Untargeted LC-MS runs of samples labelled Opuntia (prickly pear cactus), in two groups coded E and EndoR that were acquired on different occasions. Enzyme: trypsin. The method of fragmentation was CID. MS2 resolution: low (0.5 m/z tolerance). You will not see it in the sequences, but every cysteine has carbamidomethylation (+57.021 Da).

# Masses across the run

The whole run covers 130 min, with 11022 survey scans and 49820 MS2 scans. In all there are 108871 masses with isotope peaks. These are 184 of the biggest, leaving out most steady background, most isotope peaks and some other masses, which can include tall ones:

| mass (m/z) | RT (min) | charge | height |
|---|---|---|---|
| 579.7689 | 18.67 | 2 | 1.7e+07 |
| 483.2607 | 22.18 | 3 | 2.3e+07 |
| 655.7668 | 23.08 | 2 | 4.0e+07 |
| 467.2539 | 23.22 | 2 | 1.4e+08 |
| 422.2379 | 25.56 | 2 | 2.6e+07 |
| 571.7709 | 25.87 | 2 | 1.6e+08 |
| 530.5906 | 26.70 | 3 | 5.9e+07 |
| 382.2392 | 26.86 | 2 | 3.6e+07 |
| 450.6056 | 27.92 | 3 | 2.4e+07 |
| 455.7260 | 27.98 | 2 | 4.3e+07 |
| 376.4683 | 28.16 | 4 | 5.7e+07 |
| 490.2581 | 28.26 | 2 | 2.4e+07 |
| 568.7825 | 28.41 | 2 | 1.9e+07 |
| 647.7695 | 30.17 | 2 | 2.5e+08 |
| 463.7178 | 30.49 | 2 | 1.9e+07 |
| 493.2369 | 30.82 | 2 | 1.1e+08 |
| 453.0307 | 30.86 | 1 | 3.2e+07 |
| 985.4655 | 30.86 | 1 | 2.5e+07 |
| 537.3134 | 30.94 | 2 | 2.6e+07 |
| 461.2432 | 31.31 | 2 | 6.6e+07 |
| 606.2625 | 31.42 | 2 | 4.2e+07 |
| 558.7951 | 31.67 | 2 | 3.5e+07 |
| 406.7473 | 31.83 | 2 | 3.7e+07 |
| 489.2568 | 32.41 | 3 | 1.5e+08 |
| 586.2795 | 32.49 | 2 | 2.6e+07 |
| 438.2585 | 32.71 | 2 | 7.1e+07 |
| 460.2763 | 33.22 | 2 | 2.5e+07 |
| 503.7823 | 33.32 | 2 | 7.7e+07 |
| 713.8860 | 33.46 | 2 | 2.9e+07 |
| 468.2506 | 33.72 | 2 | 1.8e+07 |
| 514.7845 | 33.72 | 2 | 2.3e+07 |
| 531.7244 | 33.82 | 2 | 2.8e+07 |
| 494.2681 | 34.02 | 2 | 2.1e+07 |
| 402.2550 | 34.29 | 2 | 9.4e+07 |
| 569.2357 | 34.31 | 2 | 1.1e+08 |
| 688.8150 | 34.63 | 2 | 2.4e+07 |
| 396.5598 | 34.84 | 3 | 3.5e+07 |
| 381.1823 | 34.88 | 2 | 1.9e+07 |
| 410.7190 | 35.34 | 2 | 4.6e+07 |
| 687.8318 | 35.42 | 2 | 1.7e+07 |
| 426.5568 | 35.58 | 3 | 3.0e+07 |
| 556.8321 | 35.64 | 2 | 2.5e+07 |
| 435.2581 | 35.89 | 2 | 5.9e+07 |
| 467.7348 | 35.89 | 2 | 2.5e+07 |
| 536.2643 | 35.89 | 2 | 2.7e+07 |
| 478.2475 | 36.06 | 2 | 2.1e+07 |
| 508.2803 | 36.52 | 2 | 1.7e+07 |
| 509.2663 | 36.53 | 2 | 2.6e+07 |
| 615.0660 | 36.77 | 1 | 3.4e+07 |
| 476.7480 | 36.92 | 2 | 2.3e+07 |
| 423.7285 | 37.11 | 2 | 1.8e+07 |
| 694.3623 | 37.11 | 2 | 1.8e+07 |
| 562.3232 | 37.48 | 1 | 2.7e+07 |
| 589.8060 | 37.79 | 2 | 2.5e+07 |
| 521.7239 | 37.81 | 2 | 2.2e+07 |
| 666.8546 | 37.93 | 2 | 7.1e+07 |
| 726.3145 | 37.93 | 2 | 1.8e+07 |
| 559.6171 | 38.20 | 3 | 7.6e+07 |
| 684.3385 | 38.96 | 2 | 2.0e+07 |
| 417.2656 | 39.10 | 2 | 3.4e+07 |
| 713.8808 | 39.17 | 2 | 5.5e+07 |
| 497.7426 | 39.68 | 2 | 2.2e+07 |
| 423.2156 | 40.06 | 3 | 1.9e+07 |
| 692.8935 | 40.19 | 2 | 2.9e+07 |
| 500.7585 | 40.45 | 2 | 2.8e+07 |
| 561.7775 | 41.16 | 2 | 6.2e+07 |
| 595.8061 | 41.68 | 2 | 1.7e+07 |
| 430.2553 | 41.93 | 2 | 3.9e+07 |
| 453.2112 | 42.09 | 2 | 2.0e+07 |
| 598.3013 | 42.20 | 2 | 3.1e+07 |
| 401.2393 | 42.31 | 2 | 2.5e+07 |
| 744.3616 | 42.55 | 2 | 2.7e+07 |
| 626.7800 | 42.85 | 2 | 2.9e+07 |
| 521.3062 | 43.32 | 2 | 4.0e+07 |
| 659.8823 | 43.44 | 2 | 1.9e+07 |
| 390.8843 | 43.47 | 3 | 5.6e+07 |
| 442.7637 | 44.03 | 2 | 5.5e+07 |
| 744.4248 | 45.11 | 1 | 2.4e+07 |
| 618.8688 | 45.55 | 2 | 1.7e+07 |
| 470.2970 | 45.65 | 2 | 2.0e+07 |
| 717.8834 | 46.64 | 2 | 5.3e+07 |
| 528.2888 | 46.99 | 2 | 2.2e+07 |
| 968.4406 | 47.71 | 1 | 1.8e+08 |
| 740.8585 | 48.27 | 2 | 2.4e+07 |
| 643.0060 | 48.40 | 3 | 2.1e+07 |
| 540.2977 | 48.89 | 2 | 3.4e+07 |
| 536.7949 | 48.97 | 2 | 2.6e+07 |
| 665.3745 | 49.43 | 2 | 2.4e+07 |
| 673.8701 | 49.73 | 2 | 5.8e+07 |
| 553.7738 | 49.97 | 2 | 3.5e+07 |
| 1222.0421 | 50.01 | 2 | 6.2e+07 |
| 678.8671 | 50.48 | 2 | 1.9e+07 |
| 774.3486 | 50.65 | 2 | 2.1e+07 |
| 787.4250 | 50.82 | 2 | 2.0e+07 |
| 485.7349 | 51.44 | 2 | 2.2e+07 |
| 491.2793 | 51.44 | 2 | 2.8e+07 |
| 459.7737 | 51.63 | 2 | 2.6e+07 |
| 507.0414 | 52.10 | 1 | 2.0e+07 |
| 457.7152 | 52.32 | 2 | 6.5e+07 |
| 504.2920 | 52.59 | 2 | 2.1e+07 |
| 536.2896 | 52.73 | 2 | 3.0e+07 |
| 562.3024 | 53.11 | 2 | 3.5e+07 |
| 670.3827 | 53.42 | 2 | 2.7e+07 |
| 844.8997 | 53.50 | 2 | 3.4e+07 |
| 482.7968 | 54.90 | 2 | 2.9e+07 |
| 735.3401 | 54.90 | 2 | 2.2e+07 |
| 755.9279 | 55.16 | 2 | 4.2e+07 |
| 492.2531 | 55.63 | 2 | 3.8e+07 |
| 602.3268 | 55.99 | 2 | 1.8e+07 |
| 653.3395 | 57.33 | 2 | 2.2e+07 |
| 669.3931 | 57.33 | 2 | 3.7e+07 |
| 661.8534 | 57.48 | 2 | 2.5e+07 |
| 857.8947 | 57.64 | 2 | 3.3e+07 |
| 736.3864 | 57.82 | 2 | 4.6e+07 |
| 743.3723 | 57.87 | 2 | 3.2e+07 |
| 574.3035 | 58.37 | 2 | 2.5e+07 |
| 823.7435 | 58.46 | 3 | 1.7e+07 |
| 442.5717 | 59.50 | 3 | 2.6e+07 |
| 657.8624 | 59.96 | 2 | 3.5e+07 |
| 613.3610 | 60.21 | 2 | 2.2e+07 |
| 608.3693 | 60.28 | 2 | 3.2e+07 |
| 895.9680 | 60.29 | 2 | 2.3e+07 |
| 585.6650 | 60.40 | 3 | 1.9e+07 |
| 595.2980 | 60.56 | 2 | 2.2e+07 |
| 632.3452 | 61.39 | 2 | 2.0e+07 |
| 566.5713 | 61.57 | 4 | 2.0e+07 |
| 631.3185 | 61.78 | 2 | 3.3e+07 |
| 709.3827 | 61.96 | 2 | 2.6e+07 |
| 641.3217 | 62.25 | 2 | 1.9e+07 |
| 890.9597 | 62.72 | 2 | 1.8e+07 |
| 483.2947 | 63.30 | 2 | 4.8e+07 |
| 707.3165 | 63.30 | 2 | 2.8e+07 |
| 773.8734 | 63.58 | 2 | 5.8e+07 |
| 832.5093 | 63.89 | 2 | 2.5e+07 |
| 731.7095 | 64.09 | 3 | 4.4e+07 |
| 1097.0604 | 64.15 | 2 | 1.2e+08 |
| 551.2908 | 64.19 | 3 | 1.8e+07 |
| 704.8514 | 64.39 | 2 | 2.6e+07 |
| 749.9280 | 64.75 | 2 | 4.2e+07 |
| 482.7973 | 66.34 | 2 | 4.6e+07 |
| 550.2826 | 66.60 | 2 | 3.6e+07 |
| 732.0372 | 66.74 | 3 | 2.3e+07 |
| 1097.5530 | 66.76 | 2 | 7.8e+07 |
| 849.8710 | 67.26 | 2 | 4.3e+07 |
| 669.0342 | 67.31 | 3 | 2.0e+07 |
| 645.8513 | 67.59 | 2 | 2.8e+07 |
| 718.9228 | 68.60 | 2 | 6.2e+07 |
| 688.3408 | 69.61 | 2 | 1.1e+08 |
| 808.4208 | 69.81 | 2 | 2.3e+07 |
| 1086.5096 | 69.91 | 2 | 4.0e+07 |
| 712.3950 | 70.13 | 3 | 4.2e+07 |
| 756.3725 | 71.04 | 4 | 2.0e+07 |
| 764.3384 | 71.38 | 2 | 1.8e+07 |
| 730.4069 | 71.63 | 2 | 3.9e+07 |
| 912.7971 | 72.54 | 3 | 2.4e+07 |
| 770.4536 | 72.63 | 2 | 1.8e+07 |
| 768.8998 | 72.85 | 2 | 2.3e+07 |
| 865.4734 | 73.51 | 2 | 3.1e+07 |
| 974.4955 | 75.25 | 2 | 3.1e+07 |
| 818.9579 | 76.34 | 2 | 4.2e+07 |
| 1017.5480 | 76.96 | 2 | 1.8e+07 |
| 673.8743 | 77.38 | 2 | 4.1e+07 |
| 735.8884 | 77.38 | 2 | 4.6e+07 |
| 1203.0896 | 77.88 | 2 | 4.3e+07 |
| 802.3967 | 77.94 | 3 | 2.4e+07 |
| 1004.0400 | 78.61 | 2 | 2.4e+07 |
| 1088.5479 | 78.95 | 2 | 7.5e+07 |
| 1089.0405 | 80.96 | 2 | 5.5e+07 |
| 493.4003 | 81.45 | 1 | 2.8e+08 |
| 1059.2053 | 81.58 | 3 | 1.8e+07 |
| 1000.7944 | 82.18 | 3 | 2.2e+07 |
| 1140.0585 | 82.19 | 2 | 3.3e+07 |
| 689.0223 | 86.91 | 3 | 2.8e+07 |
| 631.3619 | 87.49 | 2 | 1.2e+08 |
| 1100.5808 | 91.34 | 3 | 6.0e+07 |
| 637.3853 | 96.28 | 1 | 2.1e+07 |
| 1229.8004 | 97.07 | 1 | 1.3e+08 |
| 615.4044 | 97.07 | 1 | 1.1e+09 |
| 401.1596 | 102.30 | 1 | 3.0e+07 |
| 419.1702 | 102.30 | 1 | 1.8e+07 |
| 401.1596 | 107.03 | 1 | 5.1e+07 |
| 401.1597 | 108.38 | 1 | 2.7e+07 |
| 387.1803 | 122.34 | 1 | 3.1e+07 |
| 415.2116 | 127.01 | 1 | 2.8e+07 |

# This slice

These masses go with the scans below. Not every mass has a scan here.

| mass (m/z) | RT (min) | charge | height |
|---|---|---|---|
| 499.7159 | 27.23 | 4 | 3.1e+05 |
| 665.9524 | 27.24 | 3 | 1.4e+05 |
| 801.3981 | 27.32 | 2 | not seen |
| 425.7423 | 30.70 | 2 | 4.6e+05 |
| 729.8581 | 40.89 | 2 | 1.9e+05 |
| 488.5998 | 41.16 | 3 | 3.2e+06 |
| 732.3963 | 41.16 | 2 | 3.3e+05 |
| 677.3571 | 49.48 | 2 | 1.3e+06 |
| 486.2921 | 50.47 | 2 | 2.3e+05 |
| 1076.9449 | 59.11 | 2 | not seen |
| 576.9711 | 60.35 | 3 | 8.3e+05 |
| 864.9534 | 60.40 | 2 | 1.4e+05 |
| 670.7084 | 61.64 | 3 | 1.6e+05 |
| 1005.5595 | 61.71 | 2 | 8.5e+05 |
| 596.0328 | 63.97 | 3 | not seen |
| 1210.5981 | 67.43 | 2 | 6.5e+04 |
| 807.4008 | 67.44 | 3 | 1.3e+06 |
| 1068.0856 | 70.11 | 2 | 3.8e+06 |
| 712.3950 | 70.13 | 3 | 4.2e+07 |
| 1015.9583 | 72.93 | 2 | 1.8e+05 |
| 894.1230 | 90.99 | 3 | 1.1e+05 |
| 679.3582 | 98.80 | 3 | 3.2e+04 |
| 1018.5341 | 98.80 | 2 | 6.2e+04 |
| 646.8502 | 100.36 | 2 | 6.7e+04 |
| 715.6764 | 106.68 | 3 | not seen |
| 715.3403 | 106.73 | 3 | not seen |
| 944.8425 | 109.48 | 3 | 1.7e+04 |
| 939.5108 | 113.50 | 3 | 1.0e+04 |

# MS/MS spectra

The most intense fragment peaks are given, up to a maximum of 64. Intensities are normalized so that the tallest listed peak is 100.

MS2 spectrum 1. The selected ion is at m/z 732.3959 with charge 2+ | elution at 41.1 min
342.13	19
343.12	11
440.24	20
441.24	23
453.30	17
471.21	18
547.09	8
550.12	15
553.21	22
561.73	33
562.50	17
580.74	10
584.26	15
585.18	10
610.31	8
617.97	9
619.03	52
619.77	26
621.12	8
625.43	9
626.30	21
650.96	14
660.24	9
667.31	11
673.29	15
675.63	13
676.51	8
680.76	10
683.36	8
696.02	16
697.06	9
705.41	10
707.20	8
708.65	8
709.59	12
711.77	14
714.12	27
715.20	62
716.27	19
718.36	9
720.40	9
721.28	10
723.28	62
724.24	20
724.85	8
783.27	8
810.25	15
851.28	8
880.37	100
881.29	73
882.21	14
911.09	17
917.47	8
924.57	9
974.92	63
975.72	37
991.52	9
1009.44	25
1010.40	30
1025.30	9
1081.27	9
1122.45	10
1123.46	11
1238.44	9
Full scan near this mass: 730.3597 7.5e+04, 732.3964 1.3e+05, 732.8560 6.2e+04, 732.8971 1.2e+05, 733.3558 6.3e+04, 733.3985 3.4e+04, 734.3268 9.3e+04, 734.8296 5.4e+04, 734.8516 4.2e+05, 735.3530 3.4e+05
Fragment matches: 440.24 -> y3 | 553.21 -> y4 | 783.27 -> y6 | 880.37 -> y7 | 1009.44 -> y8 | 1122.45 -> y9 | 561.73 -> y9^2 | 619.03 -> y10^2 | 342.13 -> b3 | 584.26 -> b5 | 723.28 -> prec-18^2
Peptide candidates:
1. ILDIEPTEIHQR [secure, 99%]

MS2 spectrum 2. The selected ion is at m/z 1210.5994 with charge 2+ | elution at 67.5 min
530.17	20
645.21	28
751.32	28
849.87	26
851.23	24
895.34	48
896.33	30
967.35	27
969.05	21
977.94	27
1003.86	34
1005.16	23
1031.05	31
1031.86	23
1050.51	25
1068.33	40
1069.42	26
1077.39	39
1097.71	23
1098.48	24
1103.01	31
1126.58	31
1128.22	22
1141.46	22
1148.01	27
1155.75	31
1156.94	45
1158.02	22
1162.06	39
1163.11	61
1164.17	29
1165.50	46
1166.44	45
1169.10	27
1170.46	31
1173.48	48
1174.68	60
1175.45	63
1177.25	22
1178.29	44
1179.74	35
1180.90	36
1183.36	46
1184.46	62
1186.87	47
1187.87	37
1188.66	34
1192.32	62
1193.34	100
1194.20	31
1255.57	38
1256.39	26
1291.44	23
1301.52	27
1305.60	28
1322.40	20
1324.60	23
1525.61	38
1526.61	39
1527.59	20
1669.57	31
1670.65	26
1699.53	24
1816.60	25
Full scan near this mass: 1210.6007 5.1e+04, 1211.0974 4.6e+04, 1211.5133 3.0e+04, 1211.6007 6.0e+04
Fragment matches: 895.34 -> y9 | 1141.46 -> y11 | 1255.57 -> y12 | 1669.57 -> y16 | 977.94 -> y18^2 | 1077.39 -> y20^2 | 1126.58 -> y21^2 | 1175.45 -> y22^2 | 751.32 -> b7 | 1050.51 -> b10 | 1165.50 -> b11 | 1525.61 -> b14 | 1816.60 -> b17 or y17 | 896.33 -> y9 iso1 | 1256.39 -> y12 iso1 | 1526.61 -> b14 iso1 | 1670.65 -> y16 iso1
Peptide candidates:
1. APVQAHFGELDNFVGFSDVTAAK [probable, 90%]

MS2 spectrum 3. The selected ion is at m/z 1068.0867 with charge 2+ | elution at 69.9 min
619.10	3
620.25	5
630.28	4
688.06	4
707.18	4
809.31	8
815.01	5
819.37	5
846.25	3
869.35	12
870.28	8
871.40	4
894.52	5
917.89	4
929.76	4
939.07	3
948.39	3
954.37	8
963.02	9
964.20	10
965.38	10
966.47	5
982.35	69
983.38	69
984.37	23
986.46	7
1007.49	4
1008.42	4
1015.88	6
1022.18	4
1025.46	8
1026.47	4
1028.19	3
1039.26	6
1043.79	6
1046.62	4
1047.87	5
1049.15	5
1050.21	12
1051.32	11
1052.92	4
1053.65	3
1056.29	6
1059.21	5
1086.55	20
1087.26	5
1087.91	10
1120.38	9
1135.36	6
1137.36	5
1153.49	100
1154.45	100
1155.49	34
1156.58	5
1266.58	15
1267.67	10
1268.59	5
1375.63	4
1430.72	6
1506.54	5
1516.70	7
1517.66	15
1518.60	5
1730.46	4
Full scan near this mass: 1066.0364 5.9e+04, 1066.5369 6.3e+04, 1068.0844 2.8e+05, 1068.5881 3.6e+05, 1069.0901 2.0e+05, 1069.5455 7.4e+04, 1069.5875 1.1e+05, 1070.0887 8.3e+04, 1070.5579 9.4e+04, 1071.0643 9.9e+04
Fragment matches: 630.28 -> y5 | 846.25 -> y7 | 1153.49 -> y10 | 1266.58 -> y11 | 1516.70 -> y13 | 619.10 -> b5 | 869.35 -> b7 | 982.35 -> b8 | 954.37 -> a8 | 870.28 -> b7 iso1 | 1267.67 -> y11 iso1
Peptide candidates:
1. KFETLSYLPPLTDEQLLK [probable, 90%]

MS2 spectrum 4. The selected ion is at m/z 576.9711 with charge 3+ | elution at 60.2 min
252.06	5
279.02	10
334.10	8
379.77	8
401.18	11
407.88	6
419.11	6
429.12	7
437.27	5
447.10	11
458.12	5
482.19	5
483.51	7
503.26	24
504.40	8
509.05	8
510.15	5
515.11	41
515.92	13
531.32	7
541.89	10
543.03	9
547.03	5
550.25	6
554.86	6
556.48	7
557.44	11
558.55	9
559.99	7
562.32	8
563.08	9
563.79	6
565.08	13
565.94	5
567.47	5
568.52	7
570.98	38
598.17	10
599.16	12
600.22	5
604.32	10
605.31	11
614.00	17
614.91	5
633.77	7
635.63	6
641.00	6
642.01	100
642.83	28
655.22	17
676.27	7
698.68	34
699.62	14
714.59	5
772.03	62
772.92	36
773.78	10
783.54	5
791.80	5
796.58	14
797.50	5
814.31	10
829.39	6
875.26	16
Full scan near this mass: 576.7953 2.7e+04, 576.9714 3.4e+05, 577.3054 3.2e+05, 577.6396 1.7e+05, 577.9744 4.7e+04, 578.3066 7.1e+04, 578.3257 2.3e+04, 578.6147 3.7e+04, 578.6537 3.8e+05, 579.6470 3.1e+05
Fragment matches: 503.26 -> y5 | 604.32 -> y6 | 814.31 -> y8 | 407.88 -> y8^2 | 541.89 -> y10^2 | 598.17 -> y11^2 | 642.01 -> y12^2 | 698.68 -> y13^2 | 772.03 -> y14^2 | 515.11 -> y14^3 | 829.39 -> y15^2 | 334.10 -> b3 | 447.10 -> b4 | 614.00 -> b11^2 | 791.80 -> b15^2 | 429.12 -> b4-18 | 570.98 -> prec-18^3 | 504.40 -> y5 iso1
Peptide candidates:
1. ADFISLHMPLTPATSK [secure, 99%]

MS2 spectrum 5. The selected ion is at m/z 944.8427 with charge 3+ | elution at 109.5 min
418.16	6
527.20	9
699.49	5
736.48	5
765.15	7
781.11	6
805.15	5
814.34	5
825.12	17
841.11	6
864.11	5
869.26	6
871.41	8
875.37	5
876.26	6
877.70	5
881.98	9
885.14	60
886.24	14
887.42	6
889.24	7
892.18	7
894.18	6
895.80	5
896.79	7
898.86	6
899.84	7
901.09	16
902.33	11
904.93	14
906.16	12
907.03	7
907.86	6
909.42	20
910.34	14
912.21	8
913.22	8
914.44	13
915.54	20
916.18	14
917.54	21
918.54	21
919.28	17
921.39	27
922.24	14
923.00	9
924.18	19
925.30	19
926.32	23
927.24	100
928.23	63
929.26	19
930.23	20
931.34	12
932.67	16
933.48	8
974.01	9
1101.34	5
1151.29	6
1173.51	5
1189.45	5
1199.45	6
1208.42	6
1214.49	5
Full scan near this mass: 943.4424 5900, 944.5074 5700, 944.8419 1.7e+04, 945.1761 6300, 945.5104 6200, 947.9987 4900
Fragment matches: none made
Peptide candidates: none found

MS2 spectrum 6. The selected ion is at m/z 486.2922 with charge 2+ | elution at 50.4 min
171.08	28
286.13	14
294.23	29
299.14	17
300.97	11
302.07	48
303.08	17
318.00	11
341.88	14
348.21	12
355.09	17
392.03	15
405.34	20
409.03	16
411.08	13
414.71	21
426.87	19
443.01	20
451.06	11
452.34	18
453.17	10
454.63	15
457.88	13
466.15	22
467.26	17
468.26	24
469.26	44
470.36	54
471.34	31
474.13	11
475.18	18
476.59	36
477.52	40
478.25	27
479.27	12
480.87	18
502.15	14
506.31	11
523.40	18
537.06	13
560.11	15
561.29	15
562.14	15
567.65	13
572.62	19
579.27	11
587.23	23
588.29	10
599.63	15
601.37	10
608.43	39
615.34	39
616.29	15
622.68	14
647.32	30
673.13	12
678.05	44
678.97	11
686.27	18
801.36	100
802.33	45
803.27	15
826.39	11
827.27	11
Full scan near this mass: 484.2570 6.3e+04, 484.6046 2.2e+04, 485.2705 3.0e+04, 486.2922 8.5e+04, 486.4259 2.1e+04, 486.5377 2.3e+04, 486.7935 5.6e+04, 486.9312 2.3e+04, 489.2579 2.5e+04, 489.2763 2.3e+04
Fragment matches: 502.15 -> y4 | 615.34 -> y5 | 686.27 -> y6 | 801.36 -> y7 | 171.08 -> b2 | 286.13 -> b3 | 470.36 -> b5 | 477.52 -> prec-18^2 | 616.29 -> y5 iso1 | 802.33 -> y7 iso1
Peptide candidates:
1. VADALELIK [secure, 98%]

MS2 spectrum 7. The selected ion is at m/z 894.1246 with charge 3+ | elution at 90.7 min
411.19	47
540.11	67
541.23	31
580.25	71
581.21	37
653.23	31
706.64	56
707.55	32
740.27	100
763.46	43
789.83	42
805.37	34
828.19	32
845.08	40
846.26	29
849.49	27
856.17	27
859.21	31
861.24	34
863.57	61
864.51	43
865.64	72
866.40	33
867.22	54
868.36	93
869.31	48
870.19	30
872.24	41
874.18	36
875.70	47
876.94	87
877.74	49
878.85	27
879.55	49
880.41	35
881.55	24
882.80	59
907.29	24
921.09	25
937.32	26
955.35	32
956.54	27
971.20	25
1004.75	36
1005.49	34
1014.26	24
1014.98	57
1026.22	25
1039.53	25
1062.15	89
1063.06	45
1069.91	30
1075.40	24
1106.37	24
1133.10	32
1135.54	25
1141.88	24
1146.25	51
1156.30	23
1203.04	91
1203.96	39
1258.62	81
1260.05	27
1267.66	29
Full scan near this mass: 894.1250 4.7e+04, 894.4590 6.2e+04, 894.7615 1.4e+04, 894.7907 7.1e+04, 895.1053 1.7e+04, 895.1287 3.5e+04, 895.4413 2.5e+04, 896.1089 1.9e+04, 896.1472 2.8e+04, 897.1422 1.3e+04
Fragment matches: 411.19 -> y3 | 540.11 -> y4 | 653.23 -> y5 | 740.27 -> y6 | 868.36 -> y7 | 955.35 -> y8 | 580.25 -> b7 | 706.64 -> b15^2 | 763.46 -> b16^2 | 828.19 -> b17^2 | 863.57 -> b18^2 | 907.29 -> b19^2 | 971.20 -> b20^2 | 1014.98 -> b21^2 | 1135.54 -> b23^2 | 1267.66 -> b25^2 | 937.32 -> y8-18 | 1062.15 -> b22-18^2 | 541.23 -> y4 iso1 | 869.31 -> y7 iso1
Peptide candidates:
1. APAGAVIPFGSMELALEASQSLETYK [probable, 90%]

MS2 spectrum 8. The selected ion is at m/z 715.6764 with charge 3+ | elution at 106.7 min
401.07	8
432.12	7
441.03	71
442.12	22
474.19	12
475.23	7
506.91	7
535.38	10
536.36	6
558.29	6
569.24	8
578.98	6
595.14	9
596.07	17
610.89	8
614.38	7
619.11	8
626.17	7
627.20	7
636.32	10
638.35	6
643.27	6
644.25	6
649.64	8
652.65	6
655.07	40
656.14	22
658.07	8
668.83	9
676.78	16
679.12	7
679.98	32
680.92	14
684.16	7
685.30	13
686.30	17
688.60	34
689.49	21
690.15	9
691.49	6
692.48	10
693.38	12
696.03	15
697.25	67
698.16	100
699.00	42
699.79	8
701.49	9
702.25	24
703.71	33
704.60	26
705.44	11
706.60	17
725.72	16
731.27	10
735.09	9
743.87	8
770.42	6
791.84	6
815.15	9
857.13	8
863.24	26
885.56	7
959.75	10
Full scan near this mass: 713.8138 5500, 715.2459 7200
Fragment matches: 432.12 -> y4 | 535.38 -> y9^2 | 701.49 -> b7 | 735.09 -> b14^2 | 857.13 -> b16^2
Peptide candidates:
1. NLSSVAEAMTAFMDLMGEVK at M+1 [uncertain, 40%]
2. VFEVSLADLQNDEDQFFK at M+1 [outside chance, 5%]

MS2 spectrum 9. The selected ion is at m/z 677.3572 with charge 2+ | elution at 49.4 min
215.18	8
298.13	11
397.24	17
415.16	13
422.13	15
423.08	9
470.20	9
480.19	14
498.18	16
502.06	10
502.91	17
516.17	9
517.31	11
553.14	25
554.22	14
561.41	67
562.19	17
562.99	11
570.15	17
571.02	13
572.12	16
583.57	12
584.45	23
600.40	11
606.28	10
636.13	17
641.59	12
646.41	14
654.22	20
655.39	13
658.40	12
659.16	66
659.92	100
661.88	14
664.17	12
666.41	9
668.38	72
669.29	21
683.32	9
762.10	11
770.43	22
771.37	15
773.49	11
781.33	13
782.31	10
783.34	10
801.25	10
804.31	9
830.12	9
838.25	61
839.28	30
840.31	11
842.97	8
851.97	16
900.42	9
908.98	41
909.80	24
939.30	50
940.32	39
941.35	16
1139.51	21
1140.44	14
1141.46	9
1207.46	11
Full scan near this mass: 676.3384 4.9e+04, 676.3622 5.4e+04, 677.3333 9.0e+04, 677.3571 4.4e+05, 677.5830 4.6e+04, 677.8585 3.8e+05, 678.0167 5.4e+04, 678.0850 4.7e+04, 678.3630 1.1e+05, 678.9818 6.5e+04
Fragment matches: 422.13 -> y3 | 553.14 -> y4 | 781.33 -> y6 | 838.25 -> y7 | 939.30 -> y8 | 470.20 -> y8^2 | 1139.51 -> y10 | 570.15 -> y10^2 | 215.18 -> b2 | 415.16 -> b4 | 516.17 -> b5 | 801.25 -> b8 | 1207.46 -> b11 | 664.17 -> y5-18 | 561.41 -> y10-18^2 | 298.13 -> b3-18 | 397.24 -> b4-18 | 498.18 -> b5-18 | 654.22 -> b7-18 | 668.38 -> prec-18^2 | 839.28 -> y7 iso1 | 1140.44 -> y10 iso1
Peptide candidates:
1. ITTVTGVEMFQK [secure, 99%]

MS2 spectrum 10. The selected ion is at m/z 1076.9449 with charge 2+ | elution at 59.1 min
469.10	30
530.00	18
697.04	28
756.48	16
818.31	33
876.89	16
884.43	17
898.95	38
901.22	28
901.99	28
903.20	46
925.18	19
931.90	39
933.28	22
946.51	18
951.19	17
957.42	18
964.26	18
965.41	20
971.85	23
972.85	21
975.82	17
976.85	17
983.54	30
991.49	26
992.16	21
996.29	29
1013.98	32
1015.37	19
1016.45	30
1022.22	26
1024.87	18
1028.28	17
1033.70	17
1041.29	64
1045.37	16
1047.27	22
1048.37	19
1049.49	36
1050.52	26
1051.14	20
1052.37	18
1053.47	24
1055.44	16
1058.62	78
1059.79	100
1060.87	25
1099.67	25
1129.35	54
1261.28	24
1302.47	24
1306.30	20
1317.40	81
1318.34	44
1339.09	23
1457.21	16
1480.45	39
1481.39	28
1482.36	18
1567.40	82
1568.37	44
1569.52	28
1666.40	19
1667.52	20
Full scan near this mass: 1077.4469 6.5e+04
Fragment matches: 469.10 -> y3 | 697.04 -> y5 | 1013.98 -> y8 | 1129.35 -> y9 | 1317.40 -> y11 | 1480.45 -> y12 | 1567.40 -> y13 | 818.31 -> b9-18 | 996.29 -> y8-18 or a11 | 1666.40 -> y14 or b17-18 | 1318.34 -> y11 iso1 | 1481.39 -> y12 iso1 | 1568.37 -> y13 iso1
Peptide candidates:
1. GIGDGSVSYGMDDSDDIYMR [secure, 99%]

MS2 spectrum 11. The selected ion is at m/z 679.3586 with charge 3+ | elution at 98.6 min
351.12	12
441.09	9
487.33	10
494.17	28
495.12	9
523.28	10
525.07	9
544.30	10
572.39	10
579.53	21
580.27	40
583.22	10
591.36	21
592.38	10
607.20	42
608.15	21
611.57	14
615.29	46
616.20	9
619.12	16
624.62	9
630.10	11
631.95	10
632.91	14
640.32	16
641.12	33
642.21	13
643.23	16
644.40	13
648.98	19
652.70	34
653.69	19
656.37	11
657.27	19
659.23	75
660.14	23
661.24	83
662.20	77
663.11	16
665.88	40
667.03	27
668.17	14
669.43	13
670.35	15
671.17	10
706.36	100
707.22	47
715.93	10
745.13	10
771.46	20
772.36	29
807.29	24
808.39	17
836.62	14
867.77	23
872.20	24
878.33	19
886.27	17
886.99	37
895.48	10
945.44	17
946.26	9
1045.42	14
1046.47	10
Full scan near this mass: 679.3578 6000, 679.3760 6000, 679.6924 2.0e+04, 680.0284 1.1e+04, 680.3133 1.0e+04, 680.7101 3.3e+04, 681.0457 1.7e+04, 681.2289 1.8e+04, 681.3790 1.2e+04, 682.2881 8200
Fragment matches: 494.17 -> y4 | 607.20 -> y5 | 706.36 -> y6 | 807.29 -> y7 | 878.33 -> y8 | 661.24 -> y12^2 | 895.48 -> y17^2 | 1045.42 -> b10 | 580.27 -> b11^2 | 615.29 -> b12^2 | 665.88 -> b13^2 | 836.62 -> b16^2 | 872.20 -> b17^2 | 945.44 -> b18^2 | 495.12 -> y4 iso1 | 608.15 -> y5 iso1 | 707.22 -> y6 iso1 | 1046.47 -> b10 iso1
Peptide candidates:
1. VFGPVSEEEAIATVLEAFK [probable, 90%]

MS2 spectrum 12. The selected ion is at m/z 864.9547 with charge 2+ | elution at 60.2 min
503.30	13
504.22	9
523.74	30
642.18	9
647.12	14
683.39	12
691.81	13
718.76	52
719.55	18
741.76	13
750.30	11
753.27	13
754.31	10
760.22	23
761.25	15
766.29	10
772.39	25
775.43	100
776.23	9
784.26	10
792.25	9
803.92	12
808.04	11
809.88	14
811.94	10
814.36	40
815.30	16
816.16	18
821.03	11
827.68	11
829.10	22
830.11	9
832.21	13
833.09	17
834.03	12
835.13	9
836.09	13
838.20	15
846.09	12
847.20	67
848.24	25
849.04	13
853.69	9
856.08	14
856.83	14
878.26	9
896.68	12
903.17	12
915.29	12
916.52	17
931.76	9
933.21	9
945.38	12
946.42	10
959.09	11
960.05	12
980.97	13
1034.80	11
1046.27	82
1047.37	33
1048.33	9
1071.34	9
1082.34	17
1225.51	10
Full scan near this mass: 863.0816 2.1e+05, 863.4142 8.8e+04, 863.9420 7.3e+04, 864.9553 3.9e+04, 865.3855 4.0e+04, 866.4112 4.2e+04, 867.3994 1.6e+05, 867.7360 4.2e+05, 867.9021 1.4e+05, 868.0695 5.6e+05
Fragment matches: 503.30 -> y5 | 814.36 -> y8 | 945.38 -> y9 | 1082.34 -> y10 | 647.12 -> b6 | 784.26 -> b7 | 915.29 -> b8 | 766.29 -> b7-18 | 856.08 -> prec-18^2 | 815.30 -> y8 iso1
Peptide candidates:
1. ADFISLHMPLTPATSK [probable, 90%]

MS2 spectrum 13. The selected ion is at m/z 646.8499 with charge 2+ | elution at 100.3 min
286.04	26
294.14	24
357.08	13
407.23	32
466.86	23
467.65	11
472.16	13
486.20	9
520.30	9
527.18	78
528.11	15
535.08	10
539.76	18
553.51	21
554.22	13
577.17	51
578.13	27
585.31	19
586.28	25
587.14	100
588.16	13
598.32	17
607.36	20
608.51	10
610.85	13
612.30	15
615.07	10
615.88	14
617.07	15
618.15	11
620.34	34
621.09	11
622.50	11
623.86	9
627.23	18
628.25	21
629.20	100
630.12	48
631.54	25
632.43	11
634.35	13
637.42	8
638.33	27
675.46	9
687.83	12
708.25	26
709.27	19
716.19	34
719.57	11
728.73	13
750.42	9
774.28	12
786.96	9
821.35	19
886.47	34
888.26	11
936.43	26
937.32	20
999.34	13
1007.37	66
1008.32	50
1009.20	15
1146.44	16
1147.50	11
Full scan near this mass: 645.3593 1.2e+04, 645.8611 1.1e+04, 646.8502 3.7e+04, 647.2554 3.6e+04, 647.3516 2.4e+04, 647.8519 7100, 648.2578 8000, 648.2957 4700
Fragment matches: 294.14 -> y2 | 407.23 -> y3 | 520.30 -> y4 | 577.17 -> y5 | 708.25 -> y6 | 821.35 -> y7 | 936.43 -> y8 | 1007.37 -> y9 | 286.04 -> b3 | 357.08 -> b4 | 472.16 -> b5 | 585.31 -> b6 | 716.19 -> b7 | 886.47 -> b9 | 999.34 -> b10 | 1146.44 -> b11 | 1008.32 -> y9 iso1 | 1147.50 -> b11 iso1
Peptide candidates:
1. DAVADIMGLLFK [secure, 99%]

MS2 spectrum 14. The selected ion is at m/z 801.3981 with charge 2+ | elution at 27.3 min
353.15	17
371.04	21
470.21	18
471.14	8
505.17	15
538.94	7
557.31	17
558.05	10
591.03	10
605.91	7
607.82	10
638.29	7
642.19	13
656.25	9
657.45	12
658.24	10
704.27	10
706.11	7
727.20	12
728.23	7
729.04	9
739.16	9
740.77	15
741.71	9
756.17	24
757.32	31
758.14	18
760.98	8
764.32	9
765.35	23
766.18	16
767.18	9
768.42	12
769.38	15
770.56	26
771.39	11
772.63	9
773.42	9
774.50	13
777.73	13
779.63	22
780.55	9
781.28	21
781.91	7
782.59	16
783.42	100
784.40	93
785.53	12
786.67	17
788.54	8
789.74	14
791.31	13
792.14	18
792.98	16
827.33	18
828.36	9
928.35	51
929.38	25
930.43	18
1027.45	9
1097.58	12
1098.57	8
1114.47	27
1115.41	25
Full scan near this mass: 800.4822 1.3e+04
Fragment matches: 505.17 -> y5 | 642.19 -> y6 | 756.17 -> y7 | 827.33 -> y8 | 928.35 -> y9 | 1027.45 -> y10 | 1114.47 -> y11 | 1097.58 -> b11 | 371.04 -> b4-18 | 470.21 -> b5-18 | 557.31 -> b6-18 | 656.25 -> b7-18 | 757.32 -> b8-18 | 758.14 -> b8-18 iso1 | 929.38 -> y9 iso1 | 1098.57 -> b11 iso1 | 1115.41 -> y11 iso1
Peptide candidates:
1. [Acetyl]-SASTVSVTANHSAATR [secure, 99%]

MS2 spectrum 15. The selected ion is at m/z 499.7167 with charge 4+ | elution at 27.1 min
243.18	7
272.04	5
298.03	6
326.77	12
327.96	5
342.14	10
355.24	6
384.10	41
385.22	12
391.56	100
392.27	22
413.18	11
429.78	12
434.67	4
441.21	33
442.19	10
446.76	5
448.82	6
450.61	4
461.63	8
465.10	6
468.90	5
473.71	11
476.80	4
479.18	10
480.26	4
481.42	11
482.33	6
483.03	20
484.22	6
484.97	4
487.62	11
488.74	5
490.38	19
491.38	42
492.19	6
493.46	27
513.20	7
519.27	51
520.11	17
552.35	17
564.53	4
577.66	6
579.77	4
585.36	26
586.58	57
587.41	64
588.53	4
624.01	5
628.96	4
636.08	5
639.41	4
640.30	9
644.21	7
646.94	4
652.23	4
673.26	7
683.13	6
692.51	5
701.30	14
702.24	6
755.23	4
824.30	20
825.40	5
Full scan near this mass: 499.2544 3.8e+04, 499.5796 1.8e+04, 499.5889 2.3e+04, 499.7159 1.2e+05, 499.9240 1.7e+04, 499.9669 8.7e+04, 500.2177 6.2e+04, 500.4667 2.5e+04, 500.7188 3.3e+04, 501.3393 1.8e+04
Fragment matches: 473.71 -> y9^2 | 586.58 -> y11^2 | 391.56 -> y11^3 | 644.21 -> y12^2 | 701.30 -> y14^2 | 519.27 -> y16^3 | 552.35 -> y17^3 | 585.36 -> y18^3 | 243.18 -> b2 | 342.14 -> b3 | 441.21 -> b4 | 652.23 -> b7 | 824.30 -> b9 | 461.63 -> b10^2 | 442.19 -> b4 iso1 | 825.40 -> b9 iso1
Peptide candidates:
1. LEVVGPGGDPEGGHGDDDHH [probable, 90%]

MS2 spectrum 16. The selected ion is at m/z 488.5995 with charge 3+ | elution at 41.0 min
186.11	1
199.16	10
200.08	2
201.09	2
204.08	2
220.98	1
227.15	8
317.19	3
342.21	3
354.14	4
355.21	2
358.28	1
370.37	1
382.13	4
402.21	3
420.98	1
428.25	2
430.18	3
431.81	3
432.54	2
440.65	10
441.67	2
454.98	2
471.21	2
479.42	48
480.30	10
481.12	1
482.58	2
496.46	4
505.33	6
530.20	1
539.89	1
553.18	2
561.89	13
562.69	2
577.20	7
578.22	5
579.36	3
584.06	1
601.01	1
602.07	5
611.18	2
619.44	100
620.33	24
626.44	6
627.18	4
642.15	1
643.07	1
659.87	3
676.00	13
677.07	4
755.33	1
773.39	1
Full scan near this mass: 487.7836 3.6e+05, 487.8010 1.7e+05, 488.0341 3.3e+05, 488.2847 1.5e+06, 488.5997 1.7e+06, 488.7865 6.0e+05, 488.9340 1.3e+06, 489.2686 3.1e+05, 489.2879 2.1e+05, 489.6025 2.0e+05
Same neutral mass as scan 1, in a different charge state and at about the same time. Recurring here: scan 1's b3, y9^2 and y10^2.
Fragment matches: 440.65 -> y7^2 | 505.33 -> y8^2 | 561.89 -> y9^2 | 619.44 -> y10^2 | 676.00 -> y11^2 | 227.15 -> b2 | 342.21 -> b3 | 199.16 -> a2
Peptide candidates:
1. ILDIEPTEIHQR [secure, 98%]

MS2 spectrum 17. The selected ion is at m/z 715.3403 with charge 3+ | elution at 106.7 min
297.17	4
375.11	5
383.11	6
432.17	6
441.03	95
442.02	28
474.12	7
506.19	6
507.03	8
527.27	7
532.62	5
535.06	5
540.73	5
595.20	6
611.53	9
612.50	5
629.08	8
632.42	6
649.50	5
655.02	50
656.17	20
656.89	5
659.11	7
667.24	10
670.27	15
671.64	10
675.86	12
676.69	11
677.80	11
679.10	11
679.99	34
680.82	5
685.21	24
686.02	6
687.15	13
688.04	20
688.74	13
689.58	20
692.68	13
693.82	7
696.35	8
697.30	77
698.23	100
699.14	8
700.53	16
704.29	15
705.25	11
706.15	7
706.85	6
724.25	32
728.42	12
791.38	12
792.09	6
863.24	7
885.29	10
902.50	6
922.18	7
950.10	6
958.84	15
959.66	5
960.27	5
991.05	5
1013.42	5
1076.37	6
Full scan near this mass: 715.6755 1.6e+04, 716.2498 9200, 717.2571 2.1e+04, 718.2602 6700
Fragment matches: 375.11 -> y3 | 432.17 -> y4 | 791.38 -> y7 | 687.15 -> y12^2 | 958.84 -> y18^2 | 297.17 -> b3-18 | 677.80 -> b13^2 or y12-18^2 | 885.29 -> b17^2 or b9-18
Peptide candidates:
1. NLSSVAEAMTAFMDLMGEVK [probable, 90%]

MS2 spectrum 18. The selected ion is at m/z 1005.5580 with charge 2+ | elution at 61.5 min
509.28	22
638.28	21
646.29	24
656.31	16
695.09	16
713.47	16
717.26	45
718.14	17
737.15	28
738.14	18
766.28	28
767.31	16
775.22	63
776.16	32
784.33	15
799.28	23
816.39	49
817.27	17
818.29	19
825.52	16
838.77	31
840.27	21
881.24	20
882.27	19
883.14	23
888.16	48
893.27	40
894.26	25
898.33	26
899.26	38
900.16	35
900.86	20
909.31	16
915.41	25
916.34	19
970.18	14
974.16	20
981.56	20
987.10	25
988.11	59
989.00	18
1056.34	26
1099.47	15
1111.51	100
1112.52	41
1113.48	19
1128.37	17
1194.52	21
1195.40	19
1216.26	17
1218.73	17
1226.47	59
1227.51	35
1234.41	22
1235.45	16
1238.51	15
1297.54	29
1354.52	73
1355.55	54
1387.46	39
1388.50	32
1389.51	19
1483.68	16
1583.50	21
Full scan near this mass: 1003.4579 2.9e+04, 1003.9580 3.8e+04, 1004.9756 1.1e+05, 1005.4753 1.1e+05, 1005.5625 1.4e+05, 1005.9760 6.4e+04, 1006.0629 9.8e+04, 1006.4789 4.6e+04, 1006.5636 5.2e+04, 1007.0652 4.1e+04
Fragment matches: 646.29 -> y6 | 717.26 -> y7 | 816.39 -> y8 | 915.41 -> y9 | 1111.51 -> y11 | 1226.47 -> y12 | 1297.54 -> y13 | 1354.52 -> y14 | 656.31 -> b6 | 784.33 -> b8 | 899.26 -> b9 | 1194.52 -> b12 | 799.28 -> y8-17 | 638.28 -> b6-18 | 766.28 -> b8-18 | 881.24 -> b9-18 | 898.33 -> y9-17 or y18^2 | 718.14 -> y7 iso1 | 817.27 -> y8 iso1 | 1112.52 -> y11 iso1 | 1195.40 -> b12 iso1 | 1227.51 -> y12 iso1 | 1355.55 -> y14 iso1
Peptide candidates:
1. ITVITQGADPVVVAEDGVVK [secure, 99%]

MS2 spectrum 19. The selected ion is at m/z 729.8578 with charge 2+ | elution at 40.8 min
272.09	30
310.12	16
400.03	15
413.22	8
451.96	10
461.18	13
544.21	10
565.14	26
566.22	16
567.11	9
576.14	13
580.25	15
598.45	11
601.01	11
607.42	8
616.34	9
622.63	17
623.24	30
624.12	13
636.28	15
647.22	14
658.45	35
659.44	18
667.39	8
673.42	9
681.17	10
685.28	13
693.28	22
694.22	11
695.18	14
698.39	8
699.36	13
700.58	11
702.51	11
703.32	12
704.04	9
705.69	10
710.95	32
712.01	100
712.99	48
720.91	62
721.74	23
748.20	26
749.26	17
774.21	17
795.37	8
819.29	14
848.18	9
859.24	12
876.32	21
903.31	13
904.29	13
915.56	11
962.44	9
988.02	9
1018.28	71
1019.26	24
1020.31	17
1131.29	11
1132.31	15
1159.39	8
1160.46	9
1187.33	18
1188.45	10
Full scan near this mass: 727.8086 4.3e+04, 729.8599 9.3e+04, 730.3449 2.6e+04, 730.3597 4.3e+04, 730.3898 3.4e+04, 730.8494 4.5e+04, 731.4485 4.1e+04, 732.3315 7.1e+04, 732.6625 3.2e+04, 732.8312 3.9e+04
Fragment matches: 272.09 -> y2 | 400.03 -> y4 | 544.21 -> y6 | 774.21 -> y8 | 903.31 -> y9 | 1018.28 -> y10 | 1131.29 -> y11 | 623.24 -> y12^2 | 673.42 -> y13^2 | 685.28 -> b6 | 1187.33 -> b12 | 310.12 -> b3-18 | 667.39 -> b6-18 | 413.22 -> a4 | 720.91 -> prec-18^2 | 1019.26 -> y10 iso1 | 1188.45 -> b12 iso1
Peptide candidates:
1. ITLIDEDDGSGAPR [secure, 99%]

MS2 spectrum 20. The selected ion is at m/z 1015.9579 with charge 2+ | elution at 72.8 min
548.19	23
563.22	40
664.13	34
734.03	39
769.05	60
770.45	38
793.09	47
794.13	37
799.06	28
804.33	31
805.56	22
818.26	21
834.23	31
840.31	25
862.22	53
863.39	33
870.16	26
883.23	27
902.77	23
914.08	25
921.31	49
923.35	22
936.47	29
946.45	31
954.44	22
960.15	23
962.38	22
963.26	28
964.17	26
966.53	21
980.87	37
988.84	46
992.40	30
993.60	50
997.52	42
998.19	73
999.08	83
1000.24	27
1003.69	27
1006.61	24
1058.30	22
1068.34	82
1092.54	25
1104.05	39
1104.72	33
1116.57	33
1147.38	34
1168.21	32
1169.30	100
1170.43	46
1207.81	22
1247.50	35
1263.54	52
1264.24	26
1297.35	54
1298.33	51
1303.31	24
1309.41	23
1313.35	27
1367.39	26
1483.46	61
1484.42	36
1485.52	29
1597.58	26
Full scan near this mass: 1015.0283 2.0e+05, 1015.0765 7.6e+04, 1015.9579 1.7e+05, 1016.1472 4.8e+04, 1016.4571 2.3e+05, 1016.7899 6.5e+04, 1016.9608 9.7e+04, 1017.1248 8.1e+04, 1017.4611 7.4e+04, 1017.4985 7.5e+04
Fragment matches: 563.22 -> y5 | 664.13 -> y6 | 793.09 -> y7 | 921.31 -> y8 | 1068.34 -> y9 | 1169.30 -> y10 | 1297.35 -> y11 | 1483.46 -> y12 | 799.06 -> y13^2 | 548.19 -> b5 | 734.03 -> b6 | 862.22 -> b7 | 963.26 -> b8 | 1367.39 -> b11 | 1006.61 -> prec-18^2 | 863.39 -> b7 iso1 | 1170.43 -> y10 iso1 | 1298.33 -> y11 iso1 | 1484.42 -> y12 iso1
Peptide candidates:
1. ATDFIWQTFQETSDADR [secure, 99%]

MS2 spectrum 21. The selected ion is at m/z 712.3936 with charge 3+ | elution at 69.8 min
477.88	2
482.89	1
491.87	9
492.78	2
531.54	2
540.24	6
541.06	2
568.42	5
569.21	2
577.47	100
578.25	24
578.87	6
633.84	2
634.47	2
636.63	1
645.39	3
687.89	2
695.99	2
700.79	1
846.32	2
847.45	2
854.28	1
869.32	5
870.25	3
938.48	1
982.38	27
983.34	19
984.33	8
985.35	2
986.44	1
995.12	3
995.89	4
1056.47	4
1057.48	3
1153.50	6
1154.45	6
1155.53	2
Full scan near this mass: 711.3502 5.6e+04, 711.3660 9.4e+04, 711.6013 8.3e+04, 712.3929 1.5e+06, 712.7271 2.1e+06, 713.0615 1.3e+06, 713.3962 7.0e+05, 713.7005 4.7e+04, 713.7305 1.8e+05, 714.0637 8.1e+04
Same neutral mass as scan 3, at another charge and at about the same time. Shared peaks include scan 3's b7, b8, y7 and y10.
Fragment matches: 846.32 -> y7 | 1056.47 -> y9 | 1153.50 -> y10 | 577.47 -> y10^2 | 633.84 -> y11^2 | 869.32 -> b7 | 982.38 -> b8 | 491.87 -> b8^2 | 540.24 -> b9^2 | 645.39 -> b11^2 | 870.25 -> b7 iso1 | 983.34 -> b8 iso1 | 1057.48 -> y9 iso1
Peptide candidates:
1. KFETLSYLPPLTDEQLLK [probable, 90%]

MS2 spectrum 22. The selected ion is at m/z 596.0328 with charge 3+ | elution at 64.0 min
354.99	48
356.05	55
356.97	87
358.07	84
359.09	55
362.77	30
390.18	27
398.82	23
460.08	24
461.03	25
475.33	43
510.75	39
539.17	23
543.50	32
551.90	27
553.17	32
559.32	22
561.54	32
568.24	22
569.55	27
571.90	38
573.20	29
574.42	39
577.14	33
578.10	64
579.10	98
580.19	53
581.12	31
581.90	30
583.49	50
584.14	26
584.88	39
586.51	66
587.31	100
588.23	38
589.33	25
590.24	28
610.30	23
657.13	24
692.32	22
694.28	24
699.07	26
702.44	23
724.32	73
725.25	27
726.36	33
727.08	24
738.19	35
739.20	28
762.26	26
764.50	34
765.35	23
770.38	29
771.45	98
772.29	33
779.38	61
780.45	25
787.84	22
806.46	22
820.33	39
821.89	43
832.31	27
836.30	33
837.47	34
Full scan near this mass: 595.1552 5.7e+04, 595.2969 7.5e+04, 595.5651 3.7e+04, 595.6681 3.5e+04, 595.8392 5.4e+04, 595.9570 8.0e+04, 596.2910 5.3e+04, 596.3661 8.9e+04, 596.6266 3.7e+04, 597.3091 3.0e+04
Fragment matches: 587.31 -> y5 | 724.32 -> y6 | 362.77 -> y6^2 | 837.47 -> y7 | 702.44 -> y13^2 | 779.38 -> b7 | 475.33 -> b9^2 | 806.46 -> b15^2 | 590.24 -> prec-18^3 | 588.23 -> y5 iso1 | 725.25 -> y6 iso1 | 780.45 -> b7 iso1
Peptide candidates:
1. LRLPTVVGILHNAINR [secure, 99%]

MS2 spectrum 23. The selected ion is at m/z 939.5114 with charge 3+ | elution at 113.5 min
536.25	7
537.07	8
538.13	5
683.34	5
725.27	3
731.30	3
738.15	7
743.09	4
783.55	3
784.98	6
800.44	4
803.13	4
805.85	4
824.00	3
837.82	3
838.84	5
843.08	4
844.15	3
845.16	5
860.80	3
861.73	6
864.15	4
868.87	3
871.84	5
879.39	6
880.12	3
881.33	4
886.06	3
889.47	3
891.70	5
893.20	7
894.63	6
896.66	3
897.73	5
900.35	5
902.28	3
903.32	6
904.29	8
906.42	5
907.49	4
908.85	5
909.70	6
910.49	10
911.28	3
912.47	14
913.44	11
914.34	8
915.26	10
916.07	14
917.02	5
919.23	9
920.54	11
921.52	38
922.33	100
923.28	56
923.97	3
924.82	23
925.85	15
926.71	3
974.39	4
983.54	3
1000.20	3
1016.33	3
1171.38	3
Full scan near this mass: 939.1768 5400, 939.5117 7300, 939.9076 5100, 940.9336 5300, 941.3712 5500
Fragment matches: 915.26 -> y18^2 | 921.52 -> b20^2 | 912.47 -> b20-18^2 or b10-17
Peptide candidates:
1. AAGMALETLAGVISLASADVDQSLIGTLK at M+1 [uncertain, 45%]

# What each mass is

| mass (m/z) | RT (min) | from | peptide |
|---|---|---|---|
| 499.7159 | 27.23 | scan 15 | LEVVGPGGDPEGGHGDDDHH |
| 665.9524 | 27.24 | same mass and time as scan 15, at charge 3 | LEVVGPGGDPEGGHGDDDHH |
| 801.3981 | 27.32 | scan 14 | [Acetyl]-SASTVSVTANHSAATR |
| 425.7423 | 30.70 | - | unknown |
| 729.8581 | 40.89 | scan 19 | ITLIDEDDGSGAPR |
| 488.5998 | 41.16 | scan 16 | ILDIEPTEIHQR |
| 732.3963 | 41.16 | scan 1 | ILDIEPTEIHQR |
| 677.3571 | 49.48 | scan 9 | ITTVTGVEMFQK |
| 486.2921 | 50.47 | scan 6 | VADALELIK |
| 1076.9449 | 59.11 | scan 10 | GIGDGSVSYGMDDSDDIYMR |
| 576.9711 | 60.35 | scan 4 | ADFISLHMPLTPATSK |
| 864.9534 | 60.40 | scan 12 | ADFISLHMPLTPATSK |
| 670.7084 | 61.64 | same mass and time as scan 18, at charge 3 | ITVITQGADPVVVAEDGVVK |
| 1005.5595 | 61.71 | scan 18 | ITVITQGADPVVVAEDGVVK |
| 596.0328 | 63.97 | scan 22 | LRLPTVVGILHNAINR |
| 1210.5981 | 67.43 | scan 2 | APVQAHFGELDNFVGFSDVTAAK |
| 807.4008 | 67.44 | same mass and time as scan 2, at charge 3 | APVQAHFGELDNFVGFSDVTAAK |
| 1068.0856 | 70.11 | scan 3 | KFETLSYLPPLTDEQLLK |
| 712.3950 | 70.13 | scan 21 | KFETLSYLPPLTDEQLLK |
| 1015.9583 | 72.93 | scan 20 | ATDFIWQTFQETSDADR |
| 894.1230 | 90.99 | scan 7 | APAGAVIPFGSMELALEASQSLETYK |
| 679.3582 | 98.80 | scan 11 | VFGPVSEEEAIATVLEAFK |
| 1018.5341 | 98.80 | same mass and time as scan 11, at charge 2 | VFGPVSEEEAIATVLEAFK |
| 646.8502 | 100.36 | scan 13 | DAVADIMGLLFK |
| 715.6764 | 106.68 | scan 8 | NLSSVAEAMTAFMDLMGEVK at M+1 (only a guess) |
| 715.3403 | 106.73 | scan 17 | NLSSVAEAMTAFMDLMGEVK |
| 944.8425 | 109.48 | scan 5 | unknown |
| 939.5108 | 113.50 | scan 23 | AAGMALETLAGVISLASADVDQSLIGTLK at M+1 (only a guess) |